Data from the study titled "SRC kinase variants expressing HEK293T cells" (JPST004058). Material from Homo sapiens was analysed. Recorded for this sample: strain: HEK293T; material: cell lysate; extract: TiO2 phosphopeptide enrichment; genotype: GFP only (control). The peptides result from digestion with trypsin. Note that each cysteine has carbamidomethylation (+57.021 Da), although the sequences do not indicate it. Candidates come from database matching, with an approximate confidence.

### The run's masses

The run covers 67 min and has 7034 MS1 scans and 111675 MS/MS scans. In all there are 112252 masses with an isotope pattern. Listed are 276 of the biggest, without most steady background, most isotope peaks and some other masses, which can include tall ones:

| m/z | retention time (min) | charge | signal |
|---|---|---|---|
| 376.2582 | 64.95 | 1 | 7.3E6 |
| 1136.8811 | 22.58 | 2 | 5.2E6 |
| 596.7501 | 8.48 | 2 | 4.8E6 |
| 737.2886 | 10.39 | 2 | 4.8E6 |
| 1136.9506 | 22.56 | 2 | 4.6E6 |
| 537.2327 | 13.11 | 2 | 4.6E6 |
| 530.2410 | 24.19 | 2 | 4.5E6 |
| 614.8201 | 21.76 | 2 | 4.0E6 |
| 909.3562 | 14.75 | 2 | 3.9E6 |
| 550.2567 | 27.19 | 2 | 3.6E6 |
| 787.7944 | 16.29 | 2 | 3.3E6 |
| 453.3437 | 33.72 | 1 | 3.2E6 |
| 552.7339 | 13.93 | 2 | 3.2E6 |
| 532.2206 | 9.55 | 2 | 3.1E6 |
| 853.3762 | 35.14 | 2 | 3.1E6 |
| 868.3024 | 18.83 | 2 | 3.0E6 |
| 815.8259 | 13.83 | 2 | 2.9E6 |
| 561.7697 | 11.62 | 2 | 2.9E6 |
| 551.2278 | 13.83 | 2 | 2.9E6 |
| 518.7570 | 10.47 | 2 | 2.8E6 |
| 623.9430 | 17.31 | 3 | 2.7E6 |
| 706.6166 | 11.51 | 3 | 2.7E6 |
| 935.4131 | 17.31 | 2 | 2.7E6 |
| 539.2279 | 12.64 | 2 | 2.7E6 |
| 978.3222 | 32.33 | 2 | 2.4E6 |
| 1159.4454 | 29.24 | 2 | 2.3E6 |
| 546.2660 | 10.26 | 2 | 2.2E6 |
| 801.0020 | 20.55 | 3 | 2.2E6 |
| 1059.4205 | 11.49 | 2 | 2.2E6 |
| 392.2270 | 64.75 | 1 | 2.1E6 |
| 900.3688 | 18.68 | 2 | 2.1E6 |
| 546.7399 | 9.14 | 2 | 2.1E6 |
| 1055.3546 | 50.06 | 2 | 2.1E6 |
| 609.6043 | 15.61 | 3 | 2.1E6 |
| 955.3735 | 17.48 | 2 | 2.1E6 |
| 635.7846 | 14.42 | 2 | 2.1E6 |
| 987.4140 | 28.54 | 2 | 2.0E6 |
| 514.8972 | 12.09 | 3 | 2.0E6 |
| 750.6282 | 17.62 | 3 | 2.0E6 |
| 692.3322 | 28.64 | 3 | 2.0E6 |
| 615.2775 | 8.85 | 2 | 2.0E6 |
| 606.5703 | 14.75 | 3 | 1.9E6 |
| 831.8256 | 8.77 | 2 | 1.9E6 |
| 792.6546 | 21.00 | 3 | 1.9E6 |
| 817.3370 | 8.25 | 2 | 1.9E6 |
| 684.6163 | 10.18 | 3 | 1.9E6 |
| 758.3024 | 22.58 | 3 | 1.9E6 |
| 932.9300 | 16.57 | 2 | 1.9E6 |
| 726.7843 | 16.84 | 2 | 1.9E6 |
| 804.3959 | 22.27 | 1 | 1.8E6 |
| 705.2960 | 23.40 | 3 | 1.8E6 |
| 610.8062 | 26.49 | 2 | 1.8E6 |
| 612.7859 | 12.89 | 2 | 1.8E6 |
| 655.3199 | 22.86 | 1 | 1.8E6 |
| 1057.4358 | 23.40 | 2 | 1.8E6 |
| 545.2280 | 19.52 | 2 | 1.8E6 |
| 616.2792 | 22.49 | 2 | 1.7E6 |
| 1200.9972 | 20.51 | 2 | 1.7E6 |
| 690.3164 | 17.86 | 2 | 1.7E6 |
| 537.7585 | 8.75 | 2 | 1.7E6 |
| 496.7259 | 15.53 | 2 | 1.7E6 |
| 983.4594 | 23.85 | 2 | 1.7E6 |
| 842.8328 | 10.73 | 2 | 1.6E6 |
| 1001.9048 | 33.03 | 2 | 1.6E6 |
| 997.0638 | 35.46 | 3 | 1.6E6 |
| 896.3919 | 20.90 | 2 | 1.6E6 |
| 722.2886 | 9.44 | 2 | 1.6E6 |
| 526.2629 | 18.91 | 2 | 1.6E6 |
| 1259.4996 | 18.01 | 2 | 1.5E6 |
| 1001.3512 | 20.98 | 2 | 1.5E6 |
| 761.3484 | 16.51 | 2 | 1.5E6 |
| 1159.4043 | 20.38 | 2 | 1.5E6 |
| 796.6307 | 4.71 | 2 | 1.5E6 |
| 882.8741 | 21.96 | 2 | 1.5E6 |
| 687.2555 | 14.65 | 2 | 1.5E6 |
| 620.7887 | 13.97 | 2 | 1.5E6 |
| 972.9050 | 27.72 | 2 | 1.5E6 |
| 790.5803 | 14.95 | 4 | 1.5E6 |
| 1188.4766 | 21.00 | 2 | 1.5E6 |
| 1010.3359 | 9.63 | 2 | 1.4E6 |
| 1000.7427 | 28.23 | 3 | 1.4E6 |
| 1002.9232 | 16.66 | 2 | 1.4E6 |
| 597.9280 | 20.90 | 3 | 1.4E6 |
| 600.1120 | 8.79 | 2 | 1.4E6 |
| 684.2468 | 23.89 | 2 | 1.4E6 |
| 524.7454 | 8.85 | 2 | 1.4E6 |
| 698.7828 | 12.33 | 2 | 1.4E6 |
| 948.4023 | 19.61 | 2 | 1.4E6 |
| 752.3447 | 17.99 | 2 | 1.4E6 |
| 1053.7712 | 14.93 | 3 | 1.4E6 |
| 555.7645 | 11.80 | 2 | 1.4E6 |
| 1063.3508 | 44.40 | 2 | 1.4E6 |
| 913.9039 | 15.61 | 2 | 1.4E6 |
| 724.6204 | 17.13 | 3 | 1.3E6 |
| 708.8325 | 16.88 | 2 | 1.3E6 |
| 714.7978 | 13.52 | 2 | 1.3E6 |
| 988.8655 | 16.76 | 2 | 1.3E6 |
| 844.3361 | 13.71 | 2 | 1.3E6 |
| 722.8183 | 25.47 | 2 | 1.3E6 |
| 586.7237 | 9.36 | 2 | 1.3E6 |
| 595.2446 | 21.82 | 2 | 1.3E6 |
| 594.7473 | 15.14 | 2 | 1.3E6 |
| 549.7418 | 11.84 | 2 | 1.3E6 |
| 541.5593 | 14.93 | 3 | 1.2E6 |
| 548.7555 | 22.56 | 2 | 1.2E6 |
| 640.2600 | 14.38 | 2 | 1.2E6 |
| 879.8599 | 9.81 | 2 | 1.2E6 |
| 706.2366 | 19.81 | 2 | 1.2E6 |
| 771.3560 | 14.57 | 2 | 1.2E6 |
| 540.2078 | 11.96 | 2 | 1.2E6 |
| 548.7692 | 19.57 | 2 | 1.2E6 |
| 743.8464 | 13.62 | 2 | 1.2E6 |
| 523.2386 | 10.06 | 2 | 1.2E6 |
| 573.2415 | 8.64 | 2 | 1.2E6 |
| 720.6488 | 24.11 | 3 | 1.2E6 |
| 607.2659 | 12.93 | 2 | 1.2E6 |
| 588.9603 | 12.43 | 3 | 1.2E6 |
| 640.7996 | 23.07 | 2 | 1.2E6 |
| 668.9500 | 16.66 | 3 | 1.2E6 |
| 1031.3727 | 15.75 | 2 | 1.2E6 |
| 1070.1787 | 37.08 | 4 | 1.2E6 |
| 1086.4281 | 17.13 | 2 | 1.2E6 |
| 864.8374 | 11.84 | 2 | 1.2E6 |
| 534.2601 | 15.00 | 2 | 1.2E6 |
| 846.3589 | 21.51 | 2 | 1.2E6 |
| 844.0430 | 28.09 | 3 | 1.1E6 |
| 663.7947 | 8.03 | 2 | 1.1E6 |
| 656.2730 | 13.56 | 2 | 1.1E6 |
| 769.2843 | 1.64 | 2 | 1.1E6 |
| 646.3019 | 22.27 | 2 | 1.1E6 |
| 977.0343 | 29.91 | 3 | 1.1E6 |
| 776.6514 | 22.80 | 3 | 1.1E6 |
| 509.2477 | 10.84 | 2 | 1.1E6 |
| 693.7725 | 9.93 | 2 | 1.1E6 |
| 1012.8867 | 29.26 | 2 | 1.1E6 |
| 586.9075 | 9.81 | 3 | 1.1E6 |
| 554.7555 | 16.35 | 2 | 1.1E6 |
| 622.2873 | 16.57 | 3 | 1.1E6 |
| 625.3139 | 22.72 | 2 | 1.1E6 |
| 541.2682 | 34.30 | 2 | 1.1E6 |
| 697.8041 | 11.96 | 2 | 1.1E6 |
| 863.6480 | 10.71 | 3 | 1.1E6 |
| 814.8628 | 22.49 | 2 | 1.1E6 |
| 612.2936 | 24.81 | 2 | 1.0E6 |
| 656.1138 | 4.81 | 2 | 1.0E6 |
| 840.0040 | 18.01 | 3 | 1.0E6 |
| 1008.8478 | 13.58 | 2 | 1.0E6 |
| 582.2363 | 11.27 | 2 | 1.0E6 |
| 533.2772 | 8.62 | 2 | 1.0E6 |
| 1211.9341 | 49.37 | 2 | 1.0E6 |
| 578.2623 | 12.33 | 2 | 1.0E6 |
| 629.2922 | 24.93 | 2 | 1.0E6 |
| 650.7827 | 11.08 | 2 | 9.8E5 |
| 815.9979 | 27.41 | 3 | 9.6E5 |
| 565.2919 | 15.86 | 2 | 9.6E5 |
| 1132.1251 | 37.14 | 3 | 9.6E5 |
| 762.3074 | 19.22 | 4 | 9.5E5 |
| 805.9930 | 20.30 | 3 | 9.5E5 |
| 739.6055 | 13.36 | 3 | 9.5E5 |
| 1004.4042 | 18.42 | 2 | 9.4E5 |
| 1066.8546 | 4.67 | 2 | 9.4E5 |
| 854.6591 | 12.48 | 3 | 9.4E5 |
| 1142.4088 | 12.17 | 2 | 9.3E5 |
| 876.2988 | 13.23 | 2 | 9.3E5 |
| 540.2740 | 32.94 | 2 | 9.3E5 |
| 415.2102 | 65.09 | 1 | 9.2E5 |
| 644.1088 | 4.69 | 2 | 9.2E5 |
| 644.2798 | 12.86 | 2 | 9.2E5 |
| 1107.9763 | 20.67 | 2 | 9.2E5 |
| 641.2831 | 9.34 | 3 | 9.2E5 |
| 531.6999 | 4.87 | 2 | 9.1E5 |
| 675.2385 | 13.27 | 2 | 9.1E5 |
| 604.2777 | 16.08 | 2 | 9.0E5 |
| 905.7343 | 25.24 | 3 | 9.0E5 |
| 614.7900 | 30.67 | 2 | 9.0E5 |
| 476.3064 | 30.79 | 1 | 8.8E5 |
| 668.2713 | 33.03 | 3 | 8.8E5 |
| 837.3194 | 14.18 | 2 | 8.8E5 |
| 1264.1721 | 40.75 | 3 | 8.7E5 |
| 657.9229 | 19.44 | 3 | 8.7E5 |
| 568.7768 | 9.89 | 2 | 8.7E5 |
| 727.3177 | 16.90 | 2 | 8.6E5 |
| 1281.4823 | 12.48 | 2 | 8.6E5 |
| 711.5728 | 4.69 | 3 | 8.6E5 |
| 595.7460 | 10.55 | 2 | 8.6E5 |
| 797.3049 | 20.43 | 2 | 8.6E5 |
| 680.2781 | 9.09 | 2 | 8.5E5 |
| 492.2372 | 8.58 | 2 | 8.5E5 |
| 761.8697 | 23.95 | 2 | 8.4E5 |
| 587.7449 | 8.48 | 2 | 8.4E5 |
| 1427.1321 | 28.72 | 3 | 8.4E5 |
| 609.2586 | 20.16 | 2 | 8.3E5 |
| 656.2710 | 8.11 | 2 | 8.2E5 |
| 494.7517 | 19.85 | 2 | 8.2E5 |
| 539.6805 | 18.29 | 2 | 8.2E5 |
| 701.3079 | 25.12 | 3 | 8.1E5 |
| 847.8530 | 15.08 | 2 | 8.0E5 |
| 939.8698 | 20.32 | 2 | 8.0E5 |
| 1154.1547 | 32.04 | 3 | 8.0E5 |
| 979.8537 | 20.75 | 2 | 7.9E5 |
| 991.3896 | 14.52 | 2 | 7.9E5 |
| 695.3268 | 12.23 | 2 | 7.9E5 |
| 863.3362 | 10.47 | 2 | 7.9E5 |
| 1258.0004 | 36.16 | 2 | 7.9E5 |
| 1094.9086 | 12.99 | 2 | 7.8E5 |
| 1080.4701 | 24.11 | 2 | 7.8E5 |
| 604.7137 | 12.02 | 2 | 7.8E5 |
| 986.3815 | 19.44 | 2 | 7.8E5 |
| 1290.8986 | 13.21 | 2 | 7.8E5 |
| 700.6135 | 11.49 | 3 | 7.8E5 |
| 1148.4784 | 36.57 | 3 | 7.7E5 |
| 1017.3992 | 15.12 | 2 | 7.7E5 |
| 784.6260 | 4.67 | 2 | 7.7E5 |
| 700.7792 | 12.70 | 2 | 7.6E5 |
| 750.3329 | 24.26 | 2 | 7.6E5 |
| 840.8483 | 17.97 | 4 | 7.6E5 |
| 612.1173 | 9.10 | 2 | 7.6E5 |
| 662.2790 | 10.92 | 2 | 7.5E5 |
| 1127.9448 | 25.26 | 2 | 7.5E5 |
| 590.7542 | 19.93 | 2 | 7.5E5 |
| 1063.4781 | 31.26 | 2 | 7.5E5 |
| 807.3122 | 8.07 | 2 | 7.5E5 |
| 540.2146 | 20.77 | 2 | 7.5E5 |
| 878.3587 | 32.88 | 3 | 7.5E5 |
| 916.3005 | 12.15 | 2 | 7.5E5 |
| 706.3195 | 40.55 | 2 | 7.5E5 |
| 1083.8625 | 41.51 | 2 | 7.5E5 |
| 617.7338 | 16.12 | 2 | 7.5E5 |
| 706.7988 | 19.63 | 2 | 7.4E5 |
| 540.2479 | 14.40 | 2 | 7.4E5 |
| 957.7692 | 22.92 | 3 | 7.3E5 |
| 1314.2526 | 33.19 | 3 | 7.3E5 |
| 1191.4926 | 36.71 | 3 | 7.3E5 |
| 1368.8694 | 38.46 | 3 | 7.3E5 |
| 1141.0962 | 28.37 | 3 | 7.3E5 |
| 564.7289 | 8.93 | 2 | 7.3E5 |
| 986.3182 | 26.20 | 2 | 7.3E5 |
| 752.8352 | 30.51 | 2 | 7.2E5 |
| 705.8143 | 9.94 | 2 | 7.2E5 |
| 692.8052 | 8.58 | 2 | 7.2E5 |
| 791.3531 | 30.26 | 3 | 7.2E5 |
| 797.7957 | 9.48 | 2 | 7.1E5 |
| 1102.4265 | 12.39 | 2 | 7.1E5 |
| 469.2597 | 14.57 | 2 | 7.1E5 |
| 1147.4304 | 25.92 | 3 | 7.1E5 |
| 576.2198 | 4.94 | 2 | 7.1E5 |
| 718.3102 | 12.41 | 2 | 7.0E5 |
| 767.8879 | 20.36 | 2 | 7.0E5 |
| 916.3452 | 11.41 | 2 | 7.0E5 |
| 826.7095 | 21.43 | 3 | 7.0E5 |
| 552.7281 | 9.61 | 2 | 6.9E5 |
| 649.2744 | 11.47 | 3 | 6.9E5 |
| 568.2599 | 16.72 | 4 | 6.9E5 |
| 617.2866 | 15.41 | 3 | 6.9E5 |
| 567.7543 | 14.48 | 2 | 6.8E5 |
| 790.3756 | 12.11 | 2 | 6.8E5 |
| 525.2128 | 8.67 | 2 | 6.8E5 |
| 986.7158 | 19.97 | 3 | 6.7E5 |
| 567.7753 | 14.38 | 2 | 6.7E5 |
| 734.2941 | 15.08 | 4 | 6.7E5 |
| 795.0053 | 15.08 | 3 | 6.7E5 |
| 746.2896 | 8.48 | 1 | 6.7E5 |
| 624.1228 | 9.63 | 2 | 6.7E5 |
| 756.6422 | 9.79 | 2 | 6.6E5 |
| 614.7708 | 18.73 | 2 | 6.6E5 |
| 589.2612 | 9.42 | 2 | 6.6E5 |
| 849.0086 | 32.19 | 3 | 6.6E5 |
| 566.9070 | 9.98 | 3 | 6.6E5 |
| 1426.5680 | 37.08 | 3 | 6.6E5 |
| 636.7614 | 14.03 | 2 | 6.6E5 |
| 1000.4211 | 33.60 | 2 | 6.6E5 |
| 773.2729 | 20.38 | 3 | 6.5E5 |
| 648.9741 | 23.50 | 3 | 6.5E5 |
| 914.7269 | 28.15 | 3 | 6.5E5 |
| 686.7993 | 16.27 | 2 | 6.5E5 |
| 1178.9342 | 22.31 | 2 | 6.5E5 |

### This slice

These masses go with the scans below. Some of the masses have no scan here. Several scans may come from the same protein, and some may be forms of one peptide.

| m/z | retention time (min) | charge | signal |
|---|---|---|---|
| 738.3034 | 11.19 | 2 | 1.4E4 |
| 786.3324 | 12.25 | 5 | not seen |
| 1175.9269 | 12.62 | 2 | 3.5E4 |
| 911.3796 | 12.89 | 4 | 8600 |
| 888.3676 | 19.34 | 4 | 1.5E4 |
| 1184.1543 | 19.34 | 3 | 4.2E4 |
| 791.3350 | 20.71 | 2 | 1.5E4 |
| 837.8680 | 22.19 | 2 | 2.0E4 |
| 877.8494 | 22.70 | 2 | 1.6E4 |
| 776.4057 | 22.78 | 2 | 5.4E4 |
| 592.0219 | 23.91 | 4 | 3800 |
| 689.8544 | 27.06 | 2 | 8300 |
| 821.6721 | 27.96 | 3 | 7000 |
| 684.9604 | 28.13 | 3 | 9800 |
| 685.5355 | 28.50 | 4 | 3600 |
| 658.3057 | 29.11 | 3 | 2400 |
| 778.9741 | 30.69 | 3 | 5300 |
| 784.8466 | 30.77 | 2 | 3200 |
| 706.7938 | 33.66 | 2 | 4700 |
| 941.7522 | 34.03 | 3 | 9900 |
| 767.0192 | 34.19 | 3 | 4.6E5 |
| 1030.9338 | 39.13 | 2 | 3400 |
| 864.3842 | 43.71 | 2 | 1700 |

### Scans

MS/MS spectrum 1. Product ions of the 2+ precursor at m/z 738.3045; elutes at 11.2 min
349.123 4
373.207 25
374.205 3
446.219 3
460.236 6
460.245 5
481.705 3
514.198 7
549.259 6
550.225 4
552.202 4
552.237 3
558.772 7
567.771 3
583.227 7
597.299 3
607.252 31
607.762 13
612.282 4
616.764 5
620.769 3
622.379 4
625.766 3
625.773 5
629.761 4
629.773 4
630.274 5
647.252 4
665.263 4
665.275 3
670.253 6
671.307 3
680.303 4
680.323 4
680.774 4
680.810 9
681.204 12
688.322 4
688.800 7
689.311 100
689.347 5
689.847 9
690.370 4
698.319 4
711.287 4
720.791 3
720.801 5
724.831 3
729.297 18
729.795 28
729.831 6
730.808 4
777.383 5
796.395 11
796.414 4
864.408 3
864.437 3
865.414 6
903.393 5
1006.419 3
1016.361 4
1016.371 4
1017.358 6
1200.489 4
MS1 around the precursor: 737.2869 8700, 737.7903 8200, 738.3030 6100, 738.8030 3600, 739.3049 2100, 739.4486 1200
Suggested sequence: FN(+0.98)GGHSPT(+79.97)HSPEK
ID confidence: high
Next best: none
Source protein: CD2-associated protein (CD2AP, Q9Y5K6)
Fragment assignments: y3 at 373.207 | y4 at 460.236 | y8^2+ at 481.705 | b5 at 514.198 | y9^2+ at 550.225 | b10^2+ at 552.202 | b6-H2O at 583.227 | y5 at 597.299 | y11^2+ at 607.252 | y6-H3PO4 at 680.323 | parent-H3PO4^2+ at 689.311 | parent-H2O^2+ at 729.297 | parent-NH3^2+ at 729.795 | y7-H3PO4 at 777.383 | y8-H3PO4 at 864.408 | b9 at 1016.361

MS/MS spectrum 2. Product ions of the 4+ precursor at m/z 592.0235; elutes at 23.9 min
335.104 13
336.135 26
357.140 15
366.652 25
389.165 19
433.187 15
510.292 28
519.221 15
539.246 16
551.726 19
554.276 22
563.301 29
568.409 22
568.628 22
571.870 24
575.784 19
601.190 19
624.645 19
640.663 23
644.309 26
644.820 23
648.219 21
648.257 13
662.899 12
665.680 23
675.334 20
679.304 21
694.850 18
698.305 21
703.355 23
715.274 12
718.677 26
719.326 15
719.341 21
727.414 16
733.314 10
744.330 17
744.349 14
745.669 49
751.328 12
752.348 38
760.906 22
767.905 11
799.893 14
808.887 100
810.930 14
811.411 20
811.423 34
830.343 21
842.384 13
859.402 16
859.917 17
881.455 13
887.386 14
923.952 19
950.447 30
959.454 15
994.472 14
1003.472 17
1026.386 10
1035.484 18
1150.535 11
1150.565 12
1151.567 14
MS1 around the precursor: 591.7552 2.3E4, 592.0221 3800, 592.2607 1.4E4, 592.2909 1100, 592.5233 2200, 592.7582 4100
Suggested sequence: LCSSAETLESHPDIGKST(+79.97)PQK
ID confidence: moderate
Next best: LCSSAETLESHPDIGKS(+79.97)TPQK, very low
Same sequence; the site is what is uncertain.
Source protein: Histone-lysine N-methyltransferase NSD2 (NSD2, O96028)
Fragment assignments, assuming the first: internal CSS at 335.104 | internal SAET at 389.165 | b5 at 519.221 | y10^2+ at 575.784 | y11^2+ at 644.309 | b6 at 648.257 | y12-NH3^2+ at 679.304 | y13-H3PO4^2+ at 703.355 | y7-H3PO4 at 727.414 | y20^3+ at 751.328 | y13^2+ at 752.348 | y14-H2O^2+ at 799.893 | y14^2+ at 808.887 | y15^2+ at 859.402 | y17-H2O^2+ at 950.447 | y17^2+ at 959.454 | y18-NH3^2+ at 994.472 | y9-H2O at 1035.484 | y10 at 1150.565 | y10 isotope at 1151.567

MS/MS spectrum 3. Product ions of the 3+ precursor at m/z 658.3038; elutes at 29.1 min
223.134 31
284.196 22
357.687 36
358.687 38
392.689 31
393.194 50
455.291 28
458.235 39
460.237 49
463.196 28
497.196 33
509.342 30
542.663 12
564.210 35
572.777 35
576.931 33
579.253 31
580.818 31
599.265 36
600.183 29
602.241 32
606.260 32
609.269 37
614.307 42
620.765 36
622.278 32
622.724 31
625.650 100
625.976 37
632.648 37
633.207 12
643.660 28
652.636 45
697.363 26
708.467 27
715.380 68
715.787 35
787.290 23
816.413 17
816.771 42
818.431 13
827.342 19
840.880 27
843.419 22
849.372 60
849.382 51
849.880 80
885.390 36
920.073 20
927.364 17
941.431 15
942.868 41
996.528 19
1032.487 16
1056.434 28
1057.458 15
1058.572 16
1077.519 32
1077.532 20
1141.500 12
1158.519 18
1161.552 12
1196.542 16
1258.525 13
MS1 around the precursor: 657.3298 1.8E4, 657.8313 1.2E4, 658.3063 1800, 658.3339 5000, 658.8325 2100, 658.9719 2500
Suggested sequence: LDRS(+79.97)FLEDTTPARDEK
ID confidence: high
Next best: none
Source protein: Rab-like protein 6 (RABL6, Q3YEC7)
Fragment assignments: b9^2+ at 579.253 | b10-H2O^2+ at 620.765 | parent-H3PO4^3+ at 625.650 | parent-NH3^3+ at 652.636 | y6-H2O at 697.363 | y6 at 715.380 | y7 at 816.413 | b14-NH3^2+ at 840.880 | b14^2+ at 849.382 | b14^2+ isotope at 849.880 | b7 at 941.431 | y9 at 1032.487 | b8 at 1056.434 | y10 at 1161.552 | b10 at 1258.525

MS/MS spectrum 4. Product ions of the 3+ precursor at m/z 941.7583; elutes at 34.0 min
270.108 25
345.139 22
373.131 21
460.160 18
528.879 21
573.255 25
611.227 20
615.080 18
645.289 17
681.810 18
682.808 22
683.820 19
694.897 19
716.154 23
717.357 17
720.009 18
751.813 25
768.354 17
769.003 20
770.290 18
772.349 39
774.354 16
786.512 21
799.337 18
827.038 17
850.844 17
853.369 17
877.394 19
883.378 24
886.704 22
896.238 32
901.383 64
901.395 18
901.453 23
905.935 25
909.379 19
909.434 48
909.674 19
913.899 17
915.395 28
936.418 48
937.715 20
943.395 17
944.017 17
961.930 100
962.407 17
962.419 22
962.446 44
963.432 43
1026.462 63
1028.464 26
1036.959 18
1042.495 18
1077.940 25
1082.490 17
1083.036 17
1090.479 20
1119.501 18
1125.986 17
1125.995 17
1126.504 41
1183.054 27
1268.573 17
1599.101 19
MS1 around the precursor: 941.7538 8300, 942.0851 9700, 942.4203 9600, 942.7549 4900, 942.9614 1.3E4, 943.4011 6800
Suggested sequence: ATDGDLAQEPGPGLTFEDSGNPKS(+79.97)PDK
ID confidence: moderate
Next best: ATDGDLAQEPGPGLTFEDS(+79.97)GNPKSPDK, very low
Same sequence; the site is what is uncertain.
Source protein: Trinucleotide repeat-containing gene 18 protein (TNRC18, O15417)
Fragment assignments, assuming the first: b3-H2O at 270.108 | b4 at 345.139 | b5 at 460.160 | b6 at 573.255 | b8 at 772.349 | y14-NH3^2+ at 799.337 | b9-H2O at 883.378 | b9 at 901.395 | y18^2+ at 961.930 | y19^2+ at 1026.462 | y20^2+ at 1090.479 | y21^2+ at 1125.995 | y21^2+ isotope at 1126.504 | y24^2+ at 1268.573

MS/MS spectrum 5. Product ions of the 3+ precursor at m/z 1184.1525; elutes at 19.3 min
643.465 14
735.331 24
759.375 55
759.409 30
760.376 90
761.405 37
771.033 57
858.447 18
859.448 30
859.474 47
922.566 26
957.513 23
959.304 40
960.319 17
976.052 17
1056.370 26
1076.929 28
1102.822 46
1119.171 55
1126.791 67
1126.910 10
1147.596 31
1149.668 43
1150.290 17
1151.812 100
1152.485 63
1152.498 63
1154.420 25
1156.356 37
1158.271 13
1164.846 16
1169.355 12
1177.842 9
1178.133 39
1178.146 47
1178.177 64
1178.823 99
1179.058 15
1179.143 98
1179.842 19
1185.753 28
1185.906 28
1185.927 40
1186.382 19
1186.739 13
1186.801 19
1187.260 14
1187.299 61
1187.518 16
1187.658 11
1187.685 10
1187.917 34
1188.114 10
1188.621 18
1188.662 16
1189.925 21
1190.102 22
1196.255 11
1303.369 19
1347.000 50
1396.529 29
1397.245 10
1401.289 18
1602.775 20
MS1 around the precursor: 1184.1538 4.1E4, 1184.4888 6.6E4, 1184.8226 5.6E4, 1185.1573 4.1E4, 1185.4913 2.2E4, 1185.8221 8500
Suggested sequence: S(+79.97)S(+79.97)SQRS(+79.97)PSPGPNHTSNSSNASNATVVPQNSSAR
ID confidence: very low
Next best: S(+79.97)S(+79.97)SQRSPS(+79.97)PGPNHTSNSSNASNATVVPQNSSAR, very low; S(+79.97)SS(+79.97)QRS(+79.97)PSPGPNHTSNSSNASNATVVPQNSSAR, very low; S(+79.97)SS(+79.97)QRSPS(+79.97)PGPNHTSNSSNASNATVVPQNSSAR, very low
Same sequence; the site is what is uncertain.
Source protein: WW domain-containing adapter protein with coiled-coil (WAC, Q9BTA9), if the peptide is right
Fragment assignments, assuming the first: y7 at 759.375 | y8 at 858.447 | y9 at 957.513 | b8-H3PO4 at 959.304 | b9-H3PO4 at 1056.370 | b21^2+ at 1154.420 | parent-H2O^3+ at 1178.146 | b25^2+ at 1347.000 | b26^2+ at 1396.529 | y16 at 1602.775

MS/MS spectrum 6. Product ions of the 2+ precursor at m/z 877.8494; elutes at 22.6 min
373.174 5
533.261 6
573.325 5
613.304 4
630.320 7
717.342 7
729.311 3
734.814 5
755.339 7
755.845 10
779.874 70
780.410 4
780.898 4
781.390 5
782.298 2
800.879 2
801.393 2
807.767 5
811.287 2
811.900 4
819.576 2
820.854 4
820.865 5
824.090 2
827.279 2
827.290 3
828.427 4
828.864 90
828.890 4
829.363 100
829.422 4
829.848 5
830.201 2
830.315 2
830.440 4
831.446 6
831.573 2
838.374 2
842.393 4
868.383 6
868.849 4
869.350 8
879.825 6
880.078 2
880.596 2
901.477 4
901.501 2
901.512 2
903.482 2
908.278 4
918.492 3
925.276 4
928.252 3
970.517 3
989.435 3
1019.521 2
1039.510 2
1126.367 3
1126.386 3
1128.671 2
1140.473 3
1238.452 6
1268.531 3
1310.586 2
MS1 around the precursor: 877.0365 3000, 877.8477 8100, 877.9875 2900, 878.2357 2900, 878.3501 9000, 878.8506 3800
Suggested sequence: RASSDLSIAS(+79.97)S(+79.97)EEDK
ID confidence: high
Next best: none
Source protein: STE20-like serine/threonine-protein kinase (SLK, Q9H2G2)
Fragment assignments: y3-H2O at 373.174 | b6-NH3 at 613.304 | b6 at 630.320 | b7 at 717.342 | y7-H3PO4 at 827.279 | parent-H3PO4^2+ at 828.864 | parent-H3PO4^2+ isotope at 829.363 | b8 at 830.440 | parent-H2O^2+ at 868.849 | parent-NH3^2+ at 869.350 | b9 at 901.477 | y7 at 925.276 | y10-H3PO4 at 1140.473 | y10 at 1238.452

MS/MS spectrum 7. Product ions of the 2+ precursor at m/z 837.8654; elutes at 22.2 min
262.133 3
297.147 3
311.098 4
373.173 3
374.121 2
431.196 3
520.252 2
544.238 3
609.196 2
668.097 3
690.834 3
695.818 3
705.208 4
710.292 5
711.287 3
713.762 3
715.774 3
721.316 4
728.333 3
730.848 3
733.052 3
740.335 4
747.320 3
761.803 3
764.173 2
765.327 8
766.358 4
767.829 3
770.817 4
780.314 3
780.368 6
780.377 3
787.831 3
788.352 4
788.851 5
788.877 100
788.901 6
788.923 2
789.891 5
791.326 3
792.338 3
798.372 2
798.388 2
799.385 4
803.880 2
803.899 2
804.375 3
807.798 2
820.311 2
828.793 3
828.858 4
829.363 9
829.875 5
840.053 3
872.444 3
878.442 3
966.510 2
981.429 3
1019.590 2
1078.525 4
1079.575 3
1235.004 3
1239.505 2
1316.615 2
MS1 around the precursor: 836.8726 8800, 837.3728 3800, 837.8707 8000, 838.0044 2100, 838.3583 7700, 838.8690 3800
Suggested sequence: RASS(+79.97)DLSIASSEEDK
ID confidence: low
Next best: RAS(+79.97)SDLSIASSEEDK, very low
Same sequence; the site is what is uncertain.
Source protein: STE20-like serine/threonine-protein kinase (SLK, Q9H2G2)
Fragment assignments, assuming the first: y3-H2O at 373.173 | internal EED at 374.121 | y8-NH3^2+ at 431.196 | b6 at 710.292 | y13-NH3^2+ at 715.774 | y7-H2O at 747.320 | y7 at 765.327 | parent-H3PO4^2+ at 788.877 | parent-H2O^2+ at 828.858 | parent-NH3^2+ at 829.363 | b9 at 981.429 | y10 at 1078.525

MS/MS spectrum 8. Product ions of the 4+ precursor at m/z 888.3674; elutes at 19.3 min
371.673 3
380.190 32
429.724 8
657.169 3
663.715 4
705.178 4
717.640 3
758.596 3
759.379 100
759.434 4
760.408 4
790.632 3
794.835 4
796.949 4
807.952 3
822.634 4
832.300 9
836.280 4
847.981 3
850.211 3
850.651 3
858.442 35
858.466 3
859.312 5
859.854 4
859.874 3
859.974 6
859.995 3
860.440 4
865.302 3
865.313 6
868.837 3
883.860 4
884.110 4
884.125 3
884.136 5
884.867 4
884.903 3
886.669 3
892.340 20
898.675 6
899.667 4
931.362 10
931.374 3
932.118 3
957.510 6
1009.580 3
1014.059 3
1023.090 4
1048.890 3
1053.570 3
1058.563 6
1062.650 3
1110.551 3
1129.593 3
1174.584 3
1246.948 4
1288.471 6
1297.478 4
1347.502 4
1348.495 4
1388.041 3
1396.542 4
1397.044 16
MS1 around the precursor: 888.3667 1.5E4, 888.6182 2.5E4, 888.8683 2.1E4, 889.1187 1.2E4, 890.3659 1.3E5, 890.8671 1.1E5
Suggested sequence: unidentified

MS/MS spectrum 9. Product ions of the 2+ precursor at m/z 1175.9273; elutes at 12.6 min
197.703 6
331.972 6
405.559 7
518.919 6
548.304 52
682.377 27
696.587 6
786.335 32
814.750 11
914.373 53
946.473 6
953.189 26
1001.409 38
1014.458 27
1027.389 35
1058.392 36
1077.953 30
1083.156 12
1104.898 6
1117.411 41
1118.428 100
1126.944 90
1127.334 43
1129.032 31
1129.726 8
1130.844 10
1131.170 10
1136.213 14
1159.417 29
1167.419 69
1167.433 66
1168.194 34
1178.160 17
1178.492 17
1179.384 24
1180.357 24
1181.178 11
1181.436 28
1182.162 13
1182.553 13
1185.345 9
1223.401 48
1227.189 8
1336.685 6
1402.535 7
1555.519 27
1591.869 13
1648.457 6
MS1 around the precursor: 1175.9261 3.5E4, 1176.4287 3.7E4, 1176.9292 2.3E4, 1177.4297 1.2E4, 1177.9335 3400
Suggested sequence: HLDGEEDGSS(+79.97)DQSQAS(+79.97)GTTGGR
ID confidence: very low
Next best: HLDGEEDGSS(+79.97)DQSQASGTT(+79.97)GGR, very low; HLDGEEDGSS(+79.97)DQSQASGT(+79.97)TGGR, very low; HLDGEEDGSSDQS(+79.97)QAS(+79.97)GTTGGR, very low
Same sequence; the site is what is uncertain.
Source protein: Melanoma-associated antigen D2 (MAGED2, Q9UNF1), if the peptide is right
Fragment assignments, assuming the first: y9 at 914.373 | y10 at 1001.409 | y21-H3PO4^2+ at 1058.392 | parent-H3PO4^2+ at 1126.944 | parent-NH3^2+ at 1167.419 | y15 at 1555.519

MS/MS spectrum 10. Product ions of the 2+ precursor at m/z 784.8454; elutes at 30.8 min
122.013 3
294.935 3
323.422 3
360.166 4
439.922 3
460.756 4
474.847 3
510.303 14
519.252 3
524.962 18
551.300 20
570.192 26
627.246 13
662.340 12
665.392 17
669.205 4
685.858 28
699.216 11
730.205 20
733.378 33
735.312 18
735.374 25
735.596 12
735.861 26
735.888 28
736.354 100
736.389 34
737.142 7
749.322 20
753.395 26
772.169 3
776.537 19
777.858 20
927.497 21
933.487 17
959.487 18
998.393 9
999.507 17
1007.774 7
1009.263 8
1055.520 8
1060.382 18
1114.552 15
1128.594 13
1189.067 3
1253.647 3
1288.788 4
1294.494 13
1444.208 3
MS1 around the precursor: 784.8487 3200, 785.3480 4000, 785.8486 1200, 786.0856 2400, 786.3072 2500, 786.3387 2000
Suggested sequence: RMS(+79.97)DEFVDSFKK
ID confidence: high
Next best: none
Source protein: Bcl2-associated agonist of cell death (BAD, Q92934)
Fragment assignments: b5 at 699.216 | parent-H3PO4^2+ at 735.861 | y8 at 999.507 | b8 at 1060.382 | y9 at 1114.552 | b10 at 1294.494

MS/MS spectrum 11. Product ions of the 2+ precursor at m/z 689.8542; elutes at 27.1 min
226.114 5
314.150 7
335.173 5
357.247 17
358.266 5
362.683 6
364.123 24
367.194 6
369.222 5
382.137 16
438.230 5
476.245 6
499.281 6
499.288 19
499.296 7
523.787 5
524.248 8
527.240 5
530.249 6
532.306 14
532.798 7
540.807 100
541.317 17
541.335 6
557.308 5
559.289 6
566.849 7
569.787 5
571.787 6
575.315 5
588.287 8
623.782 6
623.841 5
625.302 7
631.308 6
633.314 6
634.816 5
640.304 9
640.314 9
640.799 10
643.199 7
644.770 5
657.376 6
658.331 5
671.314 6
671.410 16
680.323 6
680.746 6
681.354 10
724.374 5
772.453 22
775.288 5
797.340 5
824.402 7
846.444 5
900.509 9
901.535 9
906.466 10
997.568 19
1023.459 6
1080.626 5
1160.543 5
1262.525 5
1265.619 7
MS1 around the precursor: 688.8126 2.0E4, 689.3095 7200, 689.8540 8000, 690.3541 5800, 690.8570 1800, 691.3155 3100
Suggested sequence: IST(+79.97)PQTNTVPIK
ID confidence: high
Next best: IS(+79.97)TPQTNTVPIK, very low
Same sequence; the site is what is uncertain.
Source protein: WW domain-containing adapter protein with coiled-coil (WAC, Q9BTA9)
Fragment assignments, assuming the first: y3 at 357.247 | b3-H2O at 364.123 | b3 at 382.137 | y9^2+ at 499.288 | y10-H3PO4^2+ at 540.807 | y11^2+ at 633.314 | y6 at 671.410 | b7-H3PO4 at 724.374 | y7 at 772.453 | y8 at 900.509 | y9 at 997.568 | y10-H3PO4 at 1080.626 | y11 at 1265.619

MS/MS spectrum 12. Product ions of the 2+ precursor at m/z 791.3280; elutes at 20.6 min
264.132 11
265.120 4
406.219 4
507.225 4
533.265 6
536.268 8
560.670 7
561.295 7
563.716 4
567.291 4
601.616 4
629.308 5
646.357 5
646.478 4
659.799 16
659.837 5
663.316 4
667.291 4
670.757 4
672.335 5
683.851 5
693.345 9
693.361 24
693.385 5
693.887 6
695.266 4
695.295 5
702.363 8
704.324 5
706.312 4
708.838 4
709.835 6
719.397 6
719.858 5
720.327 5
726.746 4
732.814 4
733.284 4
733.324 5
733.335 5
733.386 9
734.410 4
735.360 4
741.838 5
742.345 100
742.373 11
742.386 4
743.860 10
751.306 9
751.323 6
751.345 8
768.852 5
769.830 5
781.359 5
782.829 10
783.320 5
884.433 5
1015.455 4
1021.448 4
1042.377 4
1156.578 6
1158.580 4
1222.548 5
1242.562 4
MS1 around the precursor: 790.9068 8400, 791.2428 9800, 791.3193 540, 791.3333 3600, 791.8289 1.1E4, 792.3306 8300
Suggested sequence: TKDS(+79.97)GS(+79.97)ISLQETR
ID confidence: very low
Next best: T(+79.97)KDSGS(+79.97)ISLQETR, very low; T(+79.97)KDS(+79.97)GSISLQETR, very low
Same sequence; the site is what is uncertain.
Source protein: STE20-like serine/threonine-protein kinase (SLK, Q9H2G2)
Fragment assignments, assuming the first: y4 at 533.265 | y5 at 646.357 | b12-H2O^2+ at 695.266 | y6 at 733.386 | parent-H3PO4^2+ at 742.345 | b7-H3PO4 at 751.306 | parent-NH3^2+ at 782.829

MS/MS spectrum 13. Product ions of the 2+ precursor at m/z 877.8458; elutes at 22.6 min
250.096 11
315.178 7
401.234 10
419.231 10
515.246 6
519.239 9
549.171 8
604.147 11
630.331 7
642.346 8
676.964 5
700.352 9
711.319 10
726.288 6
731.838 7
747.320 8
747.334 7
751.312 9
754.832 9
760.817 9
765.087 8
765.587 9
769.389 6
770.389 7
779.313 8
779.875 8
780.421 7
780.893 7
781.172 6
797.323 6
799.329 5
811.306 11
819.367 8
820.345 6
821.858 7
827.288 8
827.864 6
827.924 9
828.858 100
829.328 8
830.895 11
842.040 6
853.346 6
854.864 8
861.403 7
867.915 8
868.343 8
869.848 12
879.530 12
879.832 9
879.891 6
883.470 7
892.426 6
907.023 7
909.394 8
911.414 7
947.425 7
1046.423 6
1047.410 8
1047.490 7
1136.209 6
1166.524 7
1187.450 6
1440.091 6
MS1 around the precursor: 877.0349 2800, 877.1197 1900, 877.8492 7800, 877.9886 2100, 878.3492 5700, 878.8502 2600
Suggested sequence: RASS(+79.97)DLSIASS(+79.97)EEDK
ID confidence: very low
Next best: RASSDLS(+79.97)IASS(+79.97)EEDK, very low; RASS(+79.97)DLSIAS(+79.97)SEEDK, very low; RASSDLS(+79.97)IAS(+79.97)SEEDK, very low
Same sequence; the site is what is uncertain.
Source protein: STE20-like serine/threonine-protein kinase (SLK, Q9H2G2), if the peptide is right
Fragment assignments, assuming the first: b3 at 315.178 | y7-H3PO4 at 747.320 | b7-H2O at 779.313 | b7 at 797.323 | y7-H2O at 827.288 | parent-H3PO4^2+ at 828.858 | b9-H3PO4 at 883.470 | y9-H3PO4 at 947.425

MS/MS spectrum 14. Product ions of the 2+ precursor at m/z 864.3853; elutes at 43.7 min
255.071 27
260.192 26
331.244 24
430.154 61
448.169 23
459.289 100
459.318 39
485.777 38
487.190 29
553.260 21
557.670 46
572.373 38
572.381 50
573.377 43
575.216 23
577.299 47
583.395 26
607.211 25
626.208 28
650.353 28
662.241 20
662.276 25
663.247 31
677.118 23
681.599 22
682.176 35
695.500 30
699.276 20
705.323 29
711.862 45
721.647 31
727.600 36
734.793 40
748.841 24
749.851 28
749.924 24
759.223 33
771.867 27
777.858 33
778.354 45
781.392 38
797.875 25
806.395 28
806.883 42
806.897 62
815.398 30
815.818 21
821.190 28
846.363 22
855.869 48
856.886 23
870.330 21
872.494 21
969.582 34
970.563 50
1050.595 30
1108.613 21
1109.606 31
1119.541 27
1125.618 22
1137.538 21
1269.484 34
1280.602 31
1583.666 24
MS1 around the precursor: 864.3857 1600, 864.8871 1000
Suggested sequence: SSGSEGS(+79.97)SPNWLQALK
ID confidence: low
Next best: SSGSEGSS(+79.97)PNWLQALK, low
Same sequence; the site is what is uncertain.
Source protein: 182 kDa tankyrase-1-binding protein (TNKS1BP1, Q9C0C2)
Fragment assignments, assuming the first: b5-H2O at 430.154 | b5 at 448.169 | y4 at 459.289 | y5 at 572.373 | y12^2+ at 705.323 | y13^2+ at 748.841 | b8 at 759.223 | y15-H3PO4^2+ at 771.867 | parent-H3PO4^2+ at 815.398 | parent-NH3^2+ at 855.869 | y7 at 872.494 | y10-H3PO4 at 1125.618 | b12 at 1269.484 | y11 at 1280.602

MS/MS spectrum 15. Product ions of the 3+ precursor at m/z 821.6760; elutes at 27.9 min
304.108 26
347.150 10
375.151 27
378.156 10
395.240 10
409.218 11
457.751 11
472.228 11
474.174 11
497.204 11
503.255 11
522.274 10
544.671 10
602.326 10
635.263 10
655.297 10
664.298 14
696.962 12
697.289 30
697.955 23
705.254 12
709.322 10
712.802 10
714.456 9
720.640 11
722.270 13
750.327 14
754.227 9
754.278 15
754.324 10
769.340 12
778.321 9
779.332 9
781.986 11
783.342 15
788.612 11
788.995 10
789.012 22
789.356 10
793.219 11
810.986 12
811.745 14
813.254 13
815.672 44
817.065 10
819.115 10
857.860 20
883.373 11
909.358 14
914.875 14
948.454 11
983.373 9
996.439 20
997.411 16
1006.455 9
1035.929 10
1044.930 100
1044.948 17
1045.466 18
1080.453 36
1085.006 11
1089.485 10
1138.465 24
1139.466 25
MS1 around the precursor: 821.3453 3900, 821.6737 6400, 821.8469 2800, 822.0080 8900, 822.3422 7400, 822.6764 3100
Suggested sequence: TSDAPYDSADDWSEHIS(+79.97)SSGKK
ID confidence: very low
Next best: TSDAPYDSADDWS(+79.97)EHISSSGKK, very low; TSDAPYDSADDWSEHISS(+79.97)SGKK, very low; TSDAPYDSADDWSEHISSS(+79.97)GKK, very low
Same sequence; the site is what is uncertain.
Source protein: WW domain-containing adapter protein with coiled-coil (WAC, Q9BTA9), if the peptide is right
Fragment assignments, assuming the first: b3 at 304.108 | b4 at 375.151 | b6 at 635.263 | y19^3+ at 720.640 | y7-NH3 at 769.340 | y13^2+ at 778.321 | parent-H3PO4^3+ at 789.012 | parent-H2O^3+ at 815.672 | y16^2+ at 914.875 | y18-H2O^2+ at 1035.929 | y18^2+ at 1044.930 | y19^2+ at 1080.453

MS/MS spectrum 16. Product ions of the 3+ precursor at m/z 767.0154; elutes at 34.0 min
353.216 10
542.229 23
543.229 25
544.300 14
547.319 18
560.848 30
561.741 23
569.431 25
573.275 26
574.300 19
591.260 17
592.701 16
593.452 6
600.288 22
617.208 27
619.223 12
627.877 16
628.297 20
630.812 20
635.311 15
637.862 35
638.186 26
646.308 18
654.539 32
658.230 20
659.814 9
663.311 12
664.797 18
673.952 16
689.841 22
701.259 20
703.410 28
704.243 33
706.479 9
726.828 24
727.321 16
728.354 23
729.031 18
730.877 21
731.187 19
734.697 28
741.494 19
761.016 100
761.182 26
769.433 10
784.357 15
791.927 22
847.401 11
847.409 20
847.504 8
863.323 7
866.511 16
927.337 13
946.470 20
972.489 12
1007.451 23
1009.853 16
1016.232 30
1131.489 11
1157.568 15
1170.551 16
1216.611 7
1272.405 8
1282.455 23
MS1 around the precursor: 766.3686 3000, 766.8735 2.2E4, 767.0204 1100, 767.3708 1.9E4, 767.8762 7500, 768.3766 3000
Suggested sequence: ERS(+79.97)PS(+79.97)PLRGNVVPSPLPT(+79.97)R
ID confidence: low
Next best: ERS(+79.97)PS(+79.97)PLRGNVVPS(+79.97)PLPTR, very low
Same sequence; the site is what is uncertain.
Source protein: Calcium-regulated heat-stable protein 1 (CARHSP1, Q9Y2V2), if the peptide is right
Fragment assignments, assuming the first: b8^2+ at 542.229 | y11-NH3^2+ at 600.288 | b5-H3PO4 at 619.223 | b11-H3PO4^2+ at 628.297 | b12^2+ at 726.828 | parent-H2O^3+ at 761.016 | y14^2+ at 791.927 | y7 at 847.409 | b7 at 927.337 | y8 at 946.470 | y17^2+ at 1007.451 | y11 at 1216.611

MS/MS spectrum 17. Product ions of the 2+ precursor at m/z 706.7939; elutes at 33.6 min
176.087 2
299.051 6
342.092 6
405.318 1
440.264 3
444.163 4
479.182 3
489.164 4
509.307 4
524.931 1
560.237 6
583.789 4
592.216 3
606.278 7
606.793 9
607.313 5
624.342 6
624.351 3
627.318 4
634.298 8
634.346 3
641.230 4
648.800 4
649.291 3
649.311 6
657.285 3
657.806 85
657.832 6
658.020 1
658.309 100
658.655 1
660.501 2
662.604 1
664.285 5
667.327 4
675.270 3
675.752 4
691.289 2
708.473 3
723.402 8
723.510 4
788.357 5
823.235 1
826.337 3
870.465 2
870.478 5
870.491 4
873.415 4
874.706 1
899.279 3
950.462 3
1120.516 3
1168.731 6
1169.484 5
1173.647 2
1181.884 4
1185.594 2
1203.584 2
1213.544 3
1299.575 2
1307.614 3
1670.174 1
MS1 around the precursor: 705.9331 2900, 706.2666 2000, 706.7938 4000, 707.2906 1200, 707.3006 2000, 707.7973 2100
Suggested sequence: MS(+79.97)DEFVDSFKK
ID confidence: very high
Next best: none
Source protein: Bcl2-associated agonist of cell death (BAD, Q92934)
Fragment assignments: b2 at 299.051 | y4 at 509.307 | b5-H3PO4 at 592.216 | y5-NH3 at 607.313 | y5 at 624.342 | parent-H3PO4^2+ at 657.806 | parent-H3PO4^2+ isotope at 658.309 | b6-H3PO4 at 691.289 | y6 at 723.402 | y7 at 870.478

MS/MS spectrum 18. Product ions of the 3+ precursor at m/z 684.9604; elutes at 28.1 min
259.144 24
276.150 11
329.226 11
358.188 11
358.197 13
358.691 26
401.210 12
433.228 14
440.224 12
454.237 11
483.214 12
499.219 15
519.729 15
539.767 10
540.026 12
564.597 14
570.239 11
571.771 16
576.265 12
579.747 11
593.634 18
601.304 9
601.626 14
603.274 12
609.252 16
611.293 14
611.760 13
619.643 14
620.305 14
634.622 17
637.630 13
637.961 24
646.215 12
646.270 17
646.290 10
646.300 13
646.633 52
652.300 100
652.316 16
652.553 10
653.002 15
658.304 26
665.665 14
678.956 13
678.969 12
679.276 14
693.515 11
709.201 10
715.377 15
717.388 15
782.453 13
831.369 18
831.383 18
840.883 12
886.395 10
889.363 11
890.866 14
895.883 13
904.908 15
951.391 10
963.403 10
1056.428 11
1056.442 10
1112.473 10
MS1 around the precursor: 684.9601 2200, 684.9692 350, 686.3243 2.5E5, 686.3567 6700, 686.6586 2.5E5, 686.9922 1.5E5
Suggested sequence: LDRS(+79.97)FLEDTT(+79.97)PARDEK
ID confidence: low
Next best: LDRS(+79.97)FLEDT(+79.97)TPARDEK, low
Same sequence; the site is what is uncertain.
Source protein: Rab-like protein 6 (RABL6, Q3YEC7)
Fragment assignments, assuming the first: y6^2+ at 358.188 | internal PARD at 440.224 | b4-H3PO4 at 454.237 | y8^2+ at 499.219 | b9-H2O^2+ at 570.239 | b5-H3PO4 at 601.304 | parent-H3PO4^3+ at 652.300 | parent-H2O^3+ at 678.956 | parent-NH3^3+ at 679.276 | y6 at 715.377 | b14^2+ at 889.363 | b15-H3PO4^2+ at 904.908 | b8 at 1056.442 | y9 at 1112.473

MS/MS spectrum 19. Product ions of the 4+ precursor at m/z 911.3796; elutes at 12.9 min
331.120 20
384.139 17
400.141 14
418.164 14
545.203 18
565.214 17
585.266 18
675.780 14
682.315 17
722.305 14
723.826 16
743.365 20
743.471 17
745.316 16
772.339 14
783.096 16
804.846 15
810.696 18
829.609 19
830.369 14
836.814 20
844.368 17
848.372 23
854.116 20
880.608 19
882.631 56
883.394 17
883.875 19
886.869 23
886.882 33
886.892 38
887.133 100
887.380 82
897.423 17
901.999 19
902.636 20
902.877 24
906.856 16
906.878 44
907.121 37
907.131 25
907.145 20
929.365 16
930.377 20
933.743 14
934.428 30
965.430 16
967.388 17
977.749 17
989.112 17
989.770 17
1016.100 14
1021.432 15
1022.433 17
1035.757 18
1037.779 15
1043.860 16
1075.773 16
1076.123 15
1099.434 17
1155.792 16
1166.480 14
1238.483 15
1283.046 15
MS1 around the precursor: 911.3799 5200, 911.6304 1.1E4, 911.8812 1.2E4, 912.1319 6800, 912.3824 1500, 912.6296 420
Suggested sequence: DGGTSYS(+79.97)PQENSHNHSALHSSNSHSSNPSNNPSK
ID confidence: very low
Next best: DGGTSY(+79.97)SPQENSHNHSALHSSNSHSSNPSNNPSK, very low; DGGTS(+79.97)YSPQENSHNHSALHSSNSHSSNPSNNPSK, very low
Same sequence; the site is what is uncertain.
Source protein: WW domain-containing adapter protein with coiled-coil (WAC, Q9BTA9), if the peptide is right
Fragment assignments, assuming the first: b4 at 331.120 | b5-H2O at 400.141 | b5 at 418.164 | y7 at 743.365 | y15^2+ at 772.339 | parent-H3PO4^4+ at 886.882 | parent-H3PO4^4+ isotope at 887.133 | parent-H3PO4^4+ 2nd isotope at 887.380 | y17^2+ at 897.423 | parent-H2O^4+ at 906.878 | parent-NH3^4+ at 907.121 | parent-H2O^4+ isotope at 907.131 | b26^3+ at 929.365 | b27^3+ at 967.388 | y28^3+ at 1021.432 | y29^3+ at 1075.773

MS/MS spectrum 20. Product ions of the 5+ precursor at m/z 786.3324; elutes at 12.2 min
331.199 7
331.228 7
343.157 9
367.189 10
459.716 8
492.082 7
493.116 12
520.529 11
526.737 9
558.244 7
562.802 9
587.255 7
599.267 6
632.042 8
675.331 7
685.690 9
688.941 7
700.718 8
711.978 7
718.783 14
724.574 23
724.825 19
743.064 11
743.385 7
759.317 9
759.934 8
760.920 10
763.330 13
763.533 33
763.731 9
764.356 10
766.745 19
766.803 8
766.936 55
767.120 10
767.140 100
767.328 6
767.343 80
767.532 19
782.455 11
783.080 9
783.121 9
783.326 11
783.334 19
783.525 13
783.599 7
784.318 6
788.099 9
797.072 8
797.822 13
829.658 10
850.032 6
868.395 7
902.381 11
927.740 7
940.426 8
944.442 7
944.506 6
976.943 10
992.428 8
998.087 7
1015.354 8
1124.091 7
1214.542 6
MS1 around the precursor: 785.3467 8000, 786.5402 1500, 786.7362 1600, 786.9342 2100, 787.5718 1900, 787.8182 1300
Suggested sequence: ERDGGTSY(+79.97)SPQENSHNHSALHSSNSHSSNPSNNPSK
ID confidence: low
Next best: ERDGGTSYS(+79.97)PQENSHNHSALHSSNSHSSNPSNNPSK, very low
Same sequence; the site is what is uncertain.
Source protein: WW domain-containing adapter protein with coiled-coil (WAC, Q9BTA9), if the peptide is right
Fragment assignments, assuming the first: y3 at 331.199 | y15-H2O^2+ at 763.330 | parent-H3PO4^5+ at 766.745 | y9 at 944.442 | b9-H2O at 1015.354

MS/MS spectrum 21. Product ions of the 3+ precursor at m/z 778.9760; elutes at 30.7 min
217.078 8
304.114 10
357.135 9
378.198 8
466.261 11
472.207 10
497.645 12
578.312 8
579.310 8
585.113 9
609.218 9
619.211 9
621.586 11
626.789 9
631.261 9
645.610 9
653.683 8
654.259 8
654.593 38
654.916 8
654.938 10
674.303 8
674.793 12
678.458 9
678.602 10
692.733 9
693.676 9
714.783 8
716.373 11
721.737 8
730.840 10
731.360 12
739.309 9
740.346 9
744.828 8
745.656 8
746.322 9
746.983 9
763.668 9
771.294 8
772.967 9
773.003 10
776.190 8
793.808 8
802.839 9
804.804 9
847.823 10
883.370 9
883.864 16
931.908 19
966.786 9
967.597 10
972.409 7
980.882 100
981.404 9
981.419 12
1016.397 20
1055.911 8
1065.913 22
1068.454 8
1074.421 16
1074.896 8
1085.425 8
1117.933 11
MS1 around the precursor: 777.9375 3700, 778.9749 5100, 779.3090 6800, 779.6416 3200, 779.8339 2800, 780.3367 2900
Suggested sequence: TSDAPYDSADDWS(+79.97)EHISSSGK
ID confidence: low
Next best: TSDAPYDS(+79.97)ADDWSEHISSSGK, very low
Same sequence; the site is what is uncertain.
Source protein: WW domain-containing adapter protein with coiled-coil (WAC, Q9BTA9)
Fragment assignments, assuming the first: b3 at 304.114 | b4-H2O at 357.135 | y4 at 378.198 | b5 at 472.207 | y6 at 578.312 | parent-H3PO4^3+ at 746.322 | parent-H2O^3+ at 772.967 | y16-H3PO4^2+ at 883.370 | y17-H3PO4^2+ at 931.908 | y17^2+ at 980.882 | y18^2+ at 1016.397 | y20-H3PO4^2+ at 1068.454

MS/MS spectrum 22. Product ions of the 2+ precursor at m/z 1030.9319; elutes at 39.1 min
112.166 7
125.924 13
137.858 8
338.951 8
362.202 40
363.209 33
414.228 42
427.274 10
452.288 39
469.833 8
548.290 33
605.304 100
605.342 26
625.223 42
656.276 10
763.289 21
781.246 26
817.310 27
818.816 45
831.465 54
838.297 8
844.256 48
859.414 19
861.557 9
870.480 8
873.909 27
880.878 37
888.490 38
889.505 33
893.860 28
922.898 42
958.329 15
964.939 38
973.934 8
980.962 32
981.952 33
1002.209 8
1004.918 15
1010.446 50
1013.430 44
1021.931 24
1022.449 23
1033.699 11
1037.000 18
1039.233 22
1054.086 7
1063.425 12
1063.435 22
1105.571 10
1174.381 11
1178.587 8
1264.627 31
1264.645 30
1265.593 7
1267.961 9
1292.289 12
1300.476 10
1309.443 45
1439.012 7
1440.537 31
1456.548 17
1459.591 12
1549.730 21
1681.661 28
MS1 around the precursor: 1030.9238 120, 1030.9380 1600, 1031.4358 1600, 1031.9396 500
Suggested sequence: DTQS(+79.97)PSTCSEGLLGWSQK
ID confidence: high
Next best: none
Source protein: 182 kDa tankyrase-1-binding protein (TNKS1BP1, Q9C0C2)
Fragment assignments: y3 at 362.202 | y4 at 548.290 | y5 at 605.304 | y7 at 831.465 | y8-H2O at 870.480 | y16-H3PO4^2+ at 873.909 | y8 at 888.490 | y16^2+ at 922.898 | parent-H3PO4^2+ at 981.952 | parent-H2O^2+ at 1021.931 | b13 at 1456.548 | y14 at 1549.730 | b15-H2O at 1681.661

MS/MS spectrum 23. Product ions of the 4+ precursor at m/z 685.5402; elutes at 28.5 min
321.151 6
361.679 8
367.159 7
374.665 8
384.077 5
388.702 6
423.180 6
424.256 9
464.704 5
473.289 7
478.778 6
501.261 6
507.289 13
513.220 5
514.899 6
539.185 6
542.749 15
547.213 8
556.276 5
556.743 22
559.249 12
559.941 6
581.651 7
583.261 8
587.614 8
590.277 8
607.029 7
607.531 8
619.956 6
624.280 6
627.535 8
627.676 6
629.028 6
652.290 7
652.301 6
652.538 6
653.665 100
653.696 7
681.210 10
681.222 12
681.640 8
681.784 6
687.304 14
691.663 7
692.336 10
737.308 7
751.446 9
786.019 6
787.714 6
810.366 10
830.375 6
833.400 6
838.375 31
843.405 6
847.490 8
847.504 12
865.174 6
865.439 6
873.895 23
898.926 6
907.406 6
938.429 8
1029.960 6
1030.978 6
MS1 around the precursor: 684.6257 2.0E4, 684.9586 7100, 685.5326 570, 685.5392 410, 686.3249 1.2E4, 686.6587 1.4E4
Suggested sequence: ESS(+79.97)PAEPSQAGAYDRLS(+79.97)PHHWEK
ID confidence: very low
Next best: ESS(+79.97)PAEPSQAGAY(+79.97)DRLSPHHWEK, very low; ES(+79.97)SPAEPSQAGAYDRLS(+79.97)PHHWEK, very low; ES(+79.97)SPAEPSQAGAY(+79.97)DRLSPHHWEK, very low
Same sequence; the site is what is uncertain.
Source protein: Zinc finger protein 174 (ZNF174, Q15697), if the peptide is right
Fragment assignments, assuming the first: b3 at 384.077 | y13^3+ at 559.249 | b6 at 681.210 | y20^3+ at 786.019 | y6 at 833.400 | y13^2+ at 838.375 | y14^2+ at 873.895 | y17^2+ at 1029.960

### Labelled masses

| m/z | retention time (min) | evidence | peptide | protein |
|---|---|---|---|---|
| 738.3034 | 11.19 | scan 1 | FN(+0.98)GGHSPT(+79.97)HSPEK | CD2AP |
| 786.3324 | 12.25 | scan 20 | ERDGGTSY(+79.97)SPQENSHNHSALHSSNSHSSNPSNNPSK (only a guess) | WAC, if the peptide is right |
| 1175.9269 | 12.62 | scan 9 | HLDGEEDGSS(+79.97)DQSQAS(+79.97)GTTGGR (only a guess) | MAGED2, if the peptide is right |
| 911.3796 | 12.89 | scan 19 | DGGTSYS(+79.97)PQENSHNHSALHSSNSHSSNPSNNPSK (only a guess) | WAC, if the peptide is right |
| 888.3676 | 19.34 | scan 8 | unknown | - |
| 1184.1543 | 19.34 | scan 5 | S(+79.97)S(+79.97)SQRS(+79.97)PSPGPNHTSNSSNASNATVVPQNSSAR (only a guess) | WAC, if the peptide is right |
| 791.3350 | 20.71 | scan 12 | TKDS(+79.97)GS(+79.97)ISLQETR (site uncertain) | SLK |
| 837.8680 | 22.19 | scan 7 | RASS(+79.97)DLSIASSEEDK (site uncertain) | SLK |
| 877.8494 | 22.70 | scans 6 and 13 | RASSDLSIAS(+79.97)S(+79.97)EEDK | SLK |
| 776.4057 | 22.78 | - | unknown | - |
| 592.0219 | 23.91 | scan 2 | LCSSAETLESHPDIGKST(+79.97)PQK (site uncertain) | NSD2 |
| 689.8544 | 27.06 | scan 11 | IST(+79.97)PQTNTVPIK (site uncertain) | WAC |
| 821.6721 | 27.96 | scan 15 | TSDAPYDSADDWSEHIS(+79.97)SSGKK (only a guess) | WAC, if the peptide is right |
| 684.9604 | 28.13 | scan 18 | LDRS(+79.97)FLEDTT(+79.97)PARDEK (site uncertain) | RABL6 |
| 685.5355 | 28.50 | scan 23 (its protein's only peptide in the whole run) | ESS(+79.97)PAEPSQAGAYDRLS(+79.97)PHHWEK (only a guess) | ZNF174, if the peptide is right (rests on one peptide) |
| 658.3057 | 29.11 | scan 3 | LDRS(+79.97)FLEDTTPARDEK | RABL6 |
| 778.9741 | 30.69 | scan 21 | TSDAPYDSADDWS(+79.97)EHISSSGK (site uncertain) | WAC |
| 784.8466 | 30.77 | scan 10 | RMS(+79.97)DEFVDSFKK | BAD |
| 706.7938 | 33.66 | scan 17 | MS(+79.97)DEFVDSFKK | BAD |
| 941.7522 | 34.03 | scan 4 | ATDGDLAQEPGPGLTFEDSGNPKS(+79.97)PDK (site uncertain) | TNRC18 |
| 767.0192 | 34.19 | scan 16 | ERS(+79.97)PS(+79.97)PLRGNVVPSPLPT(+79.97)R (uncertain) | CARHSP1, if the peptide is right |
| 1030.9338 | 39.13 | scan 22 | DTQS(+79.97)PSTCSEGLLGWSQK | TNKS1BP1 |
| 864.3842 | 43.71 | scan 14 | SSGSEGS(+79.97)SPNWLQALK (site uncertain) | TNKS1BP1 |

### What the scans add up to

- Scans 6, 7 and 12: 2 peptides of STE20-like serine/threonine-protein kinase (SLK, Q9H2G2). These scans cover residues 338-352 and 774-786 of its 1235 residues. Scan 13 may belong here too.
- Scans 10 and 17: 2 peptides of Bcl2-associated agonist of cell death (BAD, Q92934). These scans cover residues 116-127 of its 168 residues.
- Scans 11 and 21: 2 peptides of WW domain-containing adapter protein with coiled-coil (WAC, Q9BTA9). These scans cover residues 124-144 and 455-466 of its 647 residues. Scans 5, 15, 19 and 20 may belong here too.
- Scans 14 and 22: 2 peptides of 182 kDa tankyrase-1-binding protein (TNKS1BP1, Q9C0C2). These scans cover residues 709-726 and 1708-1723 of its 1729 residues.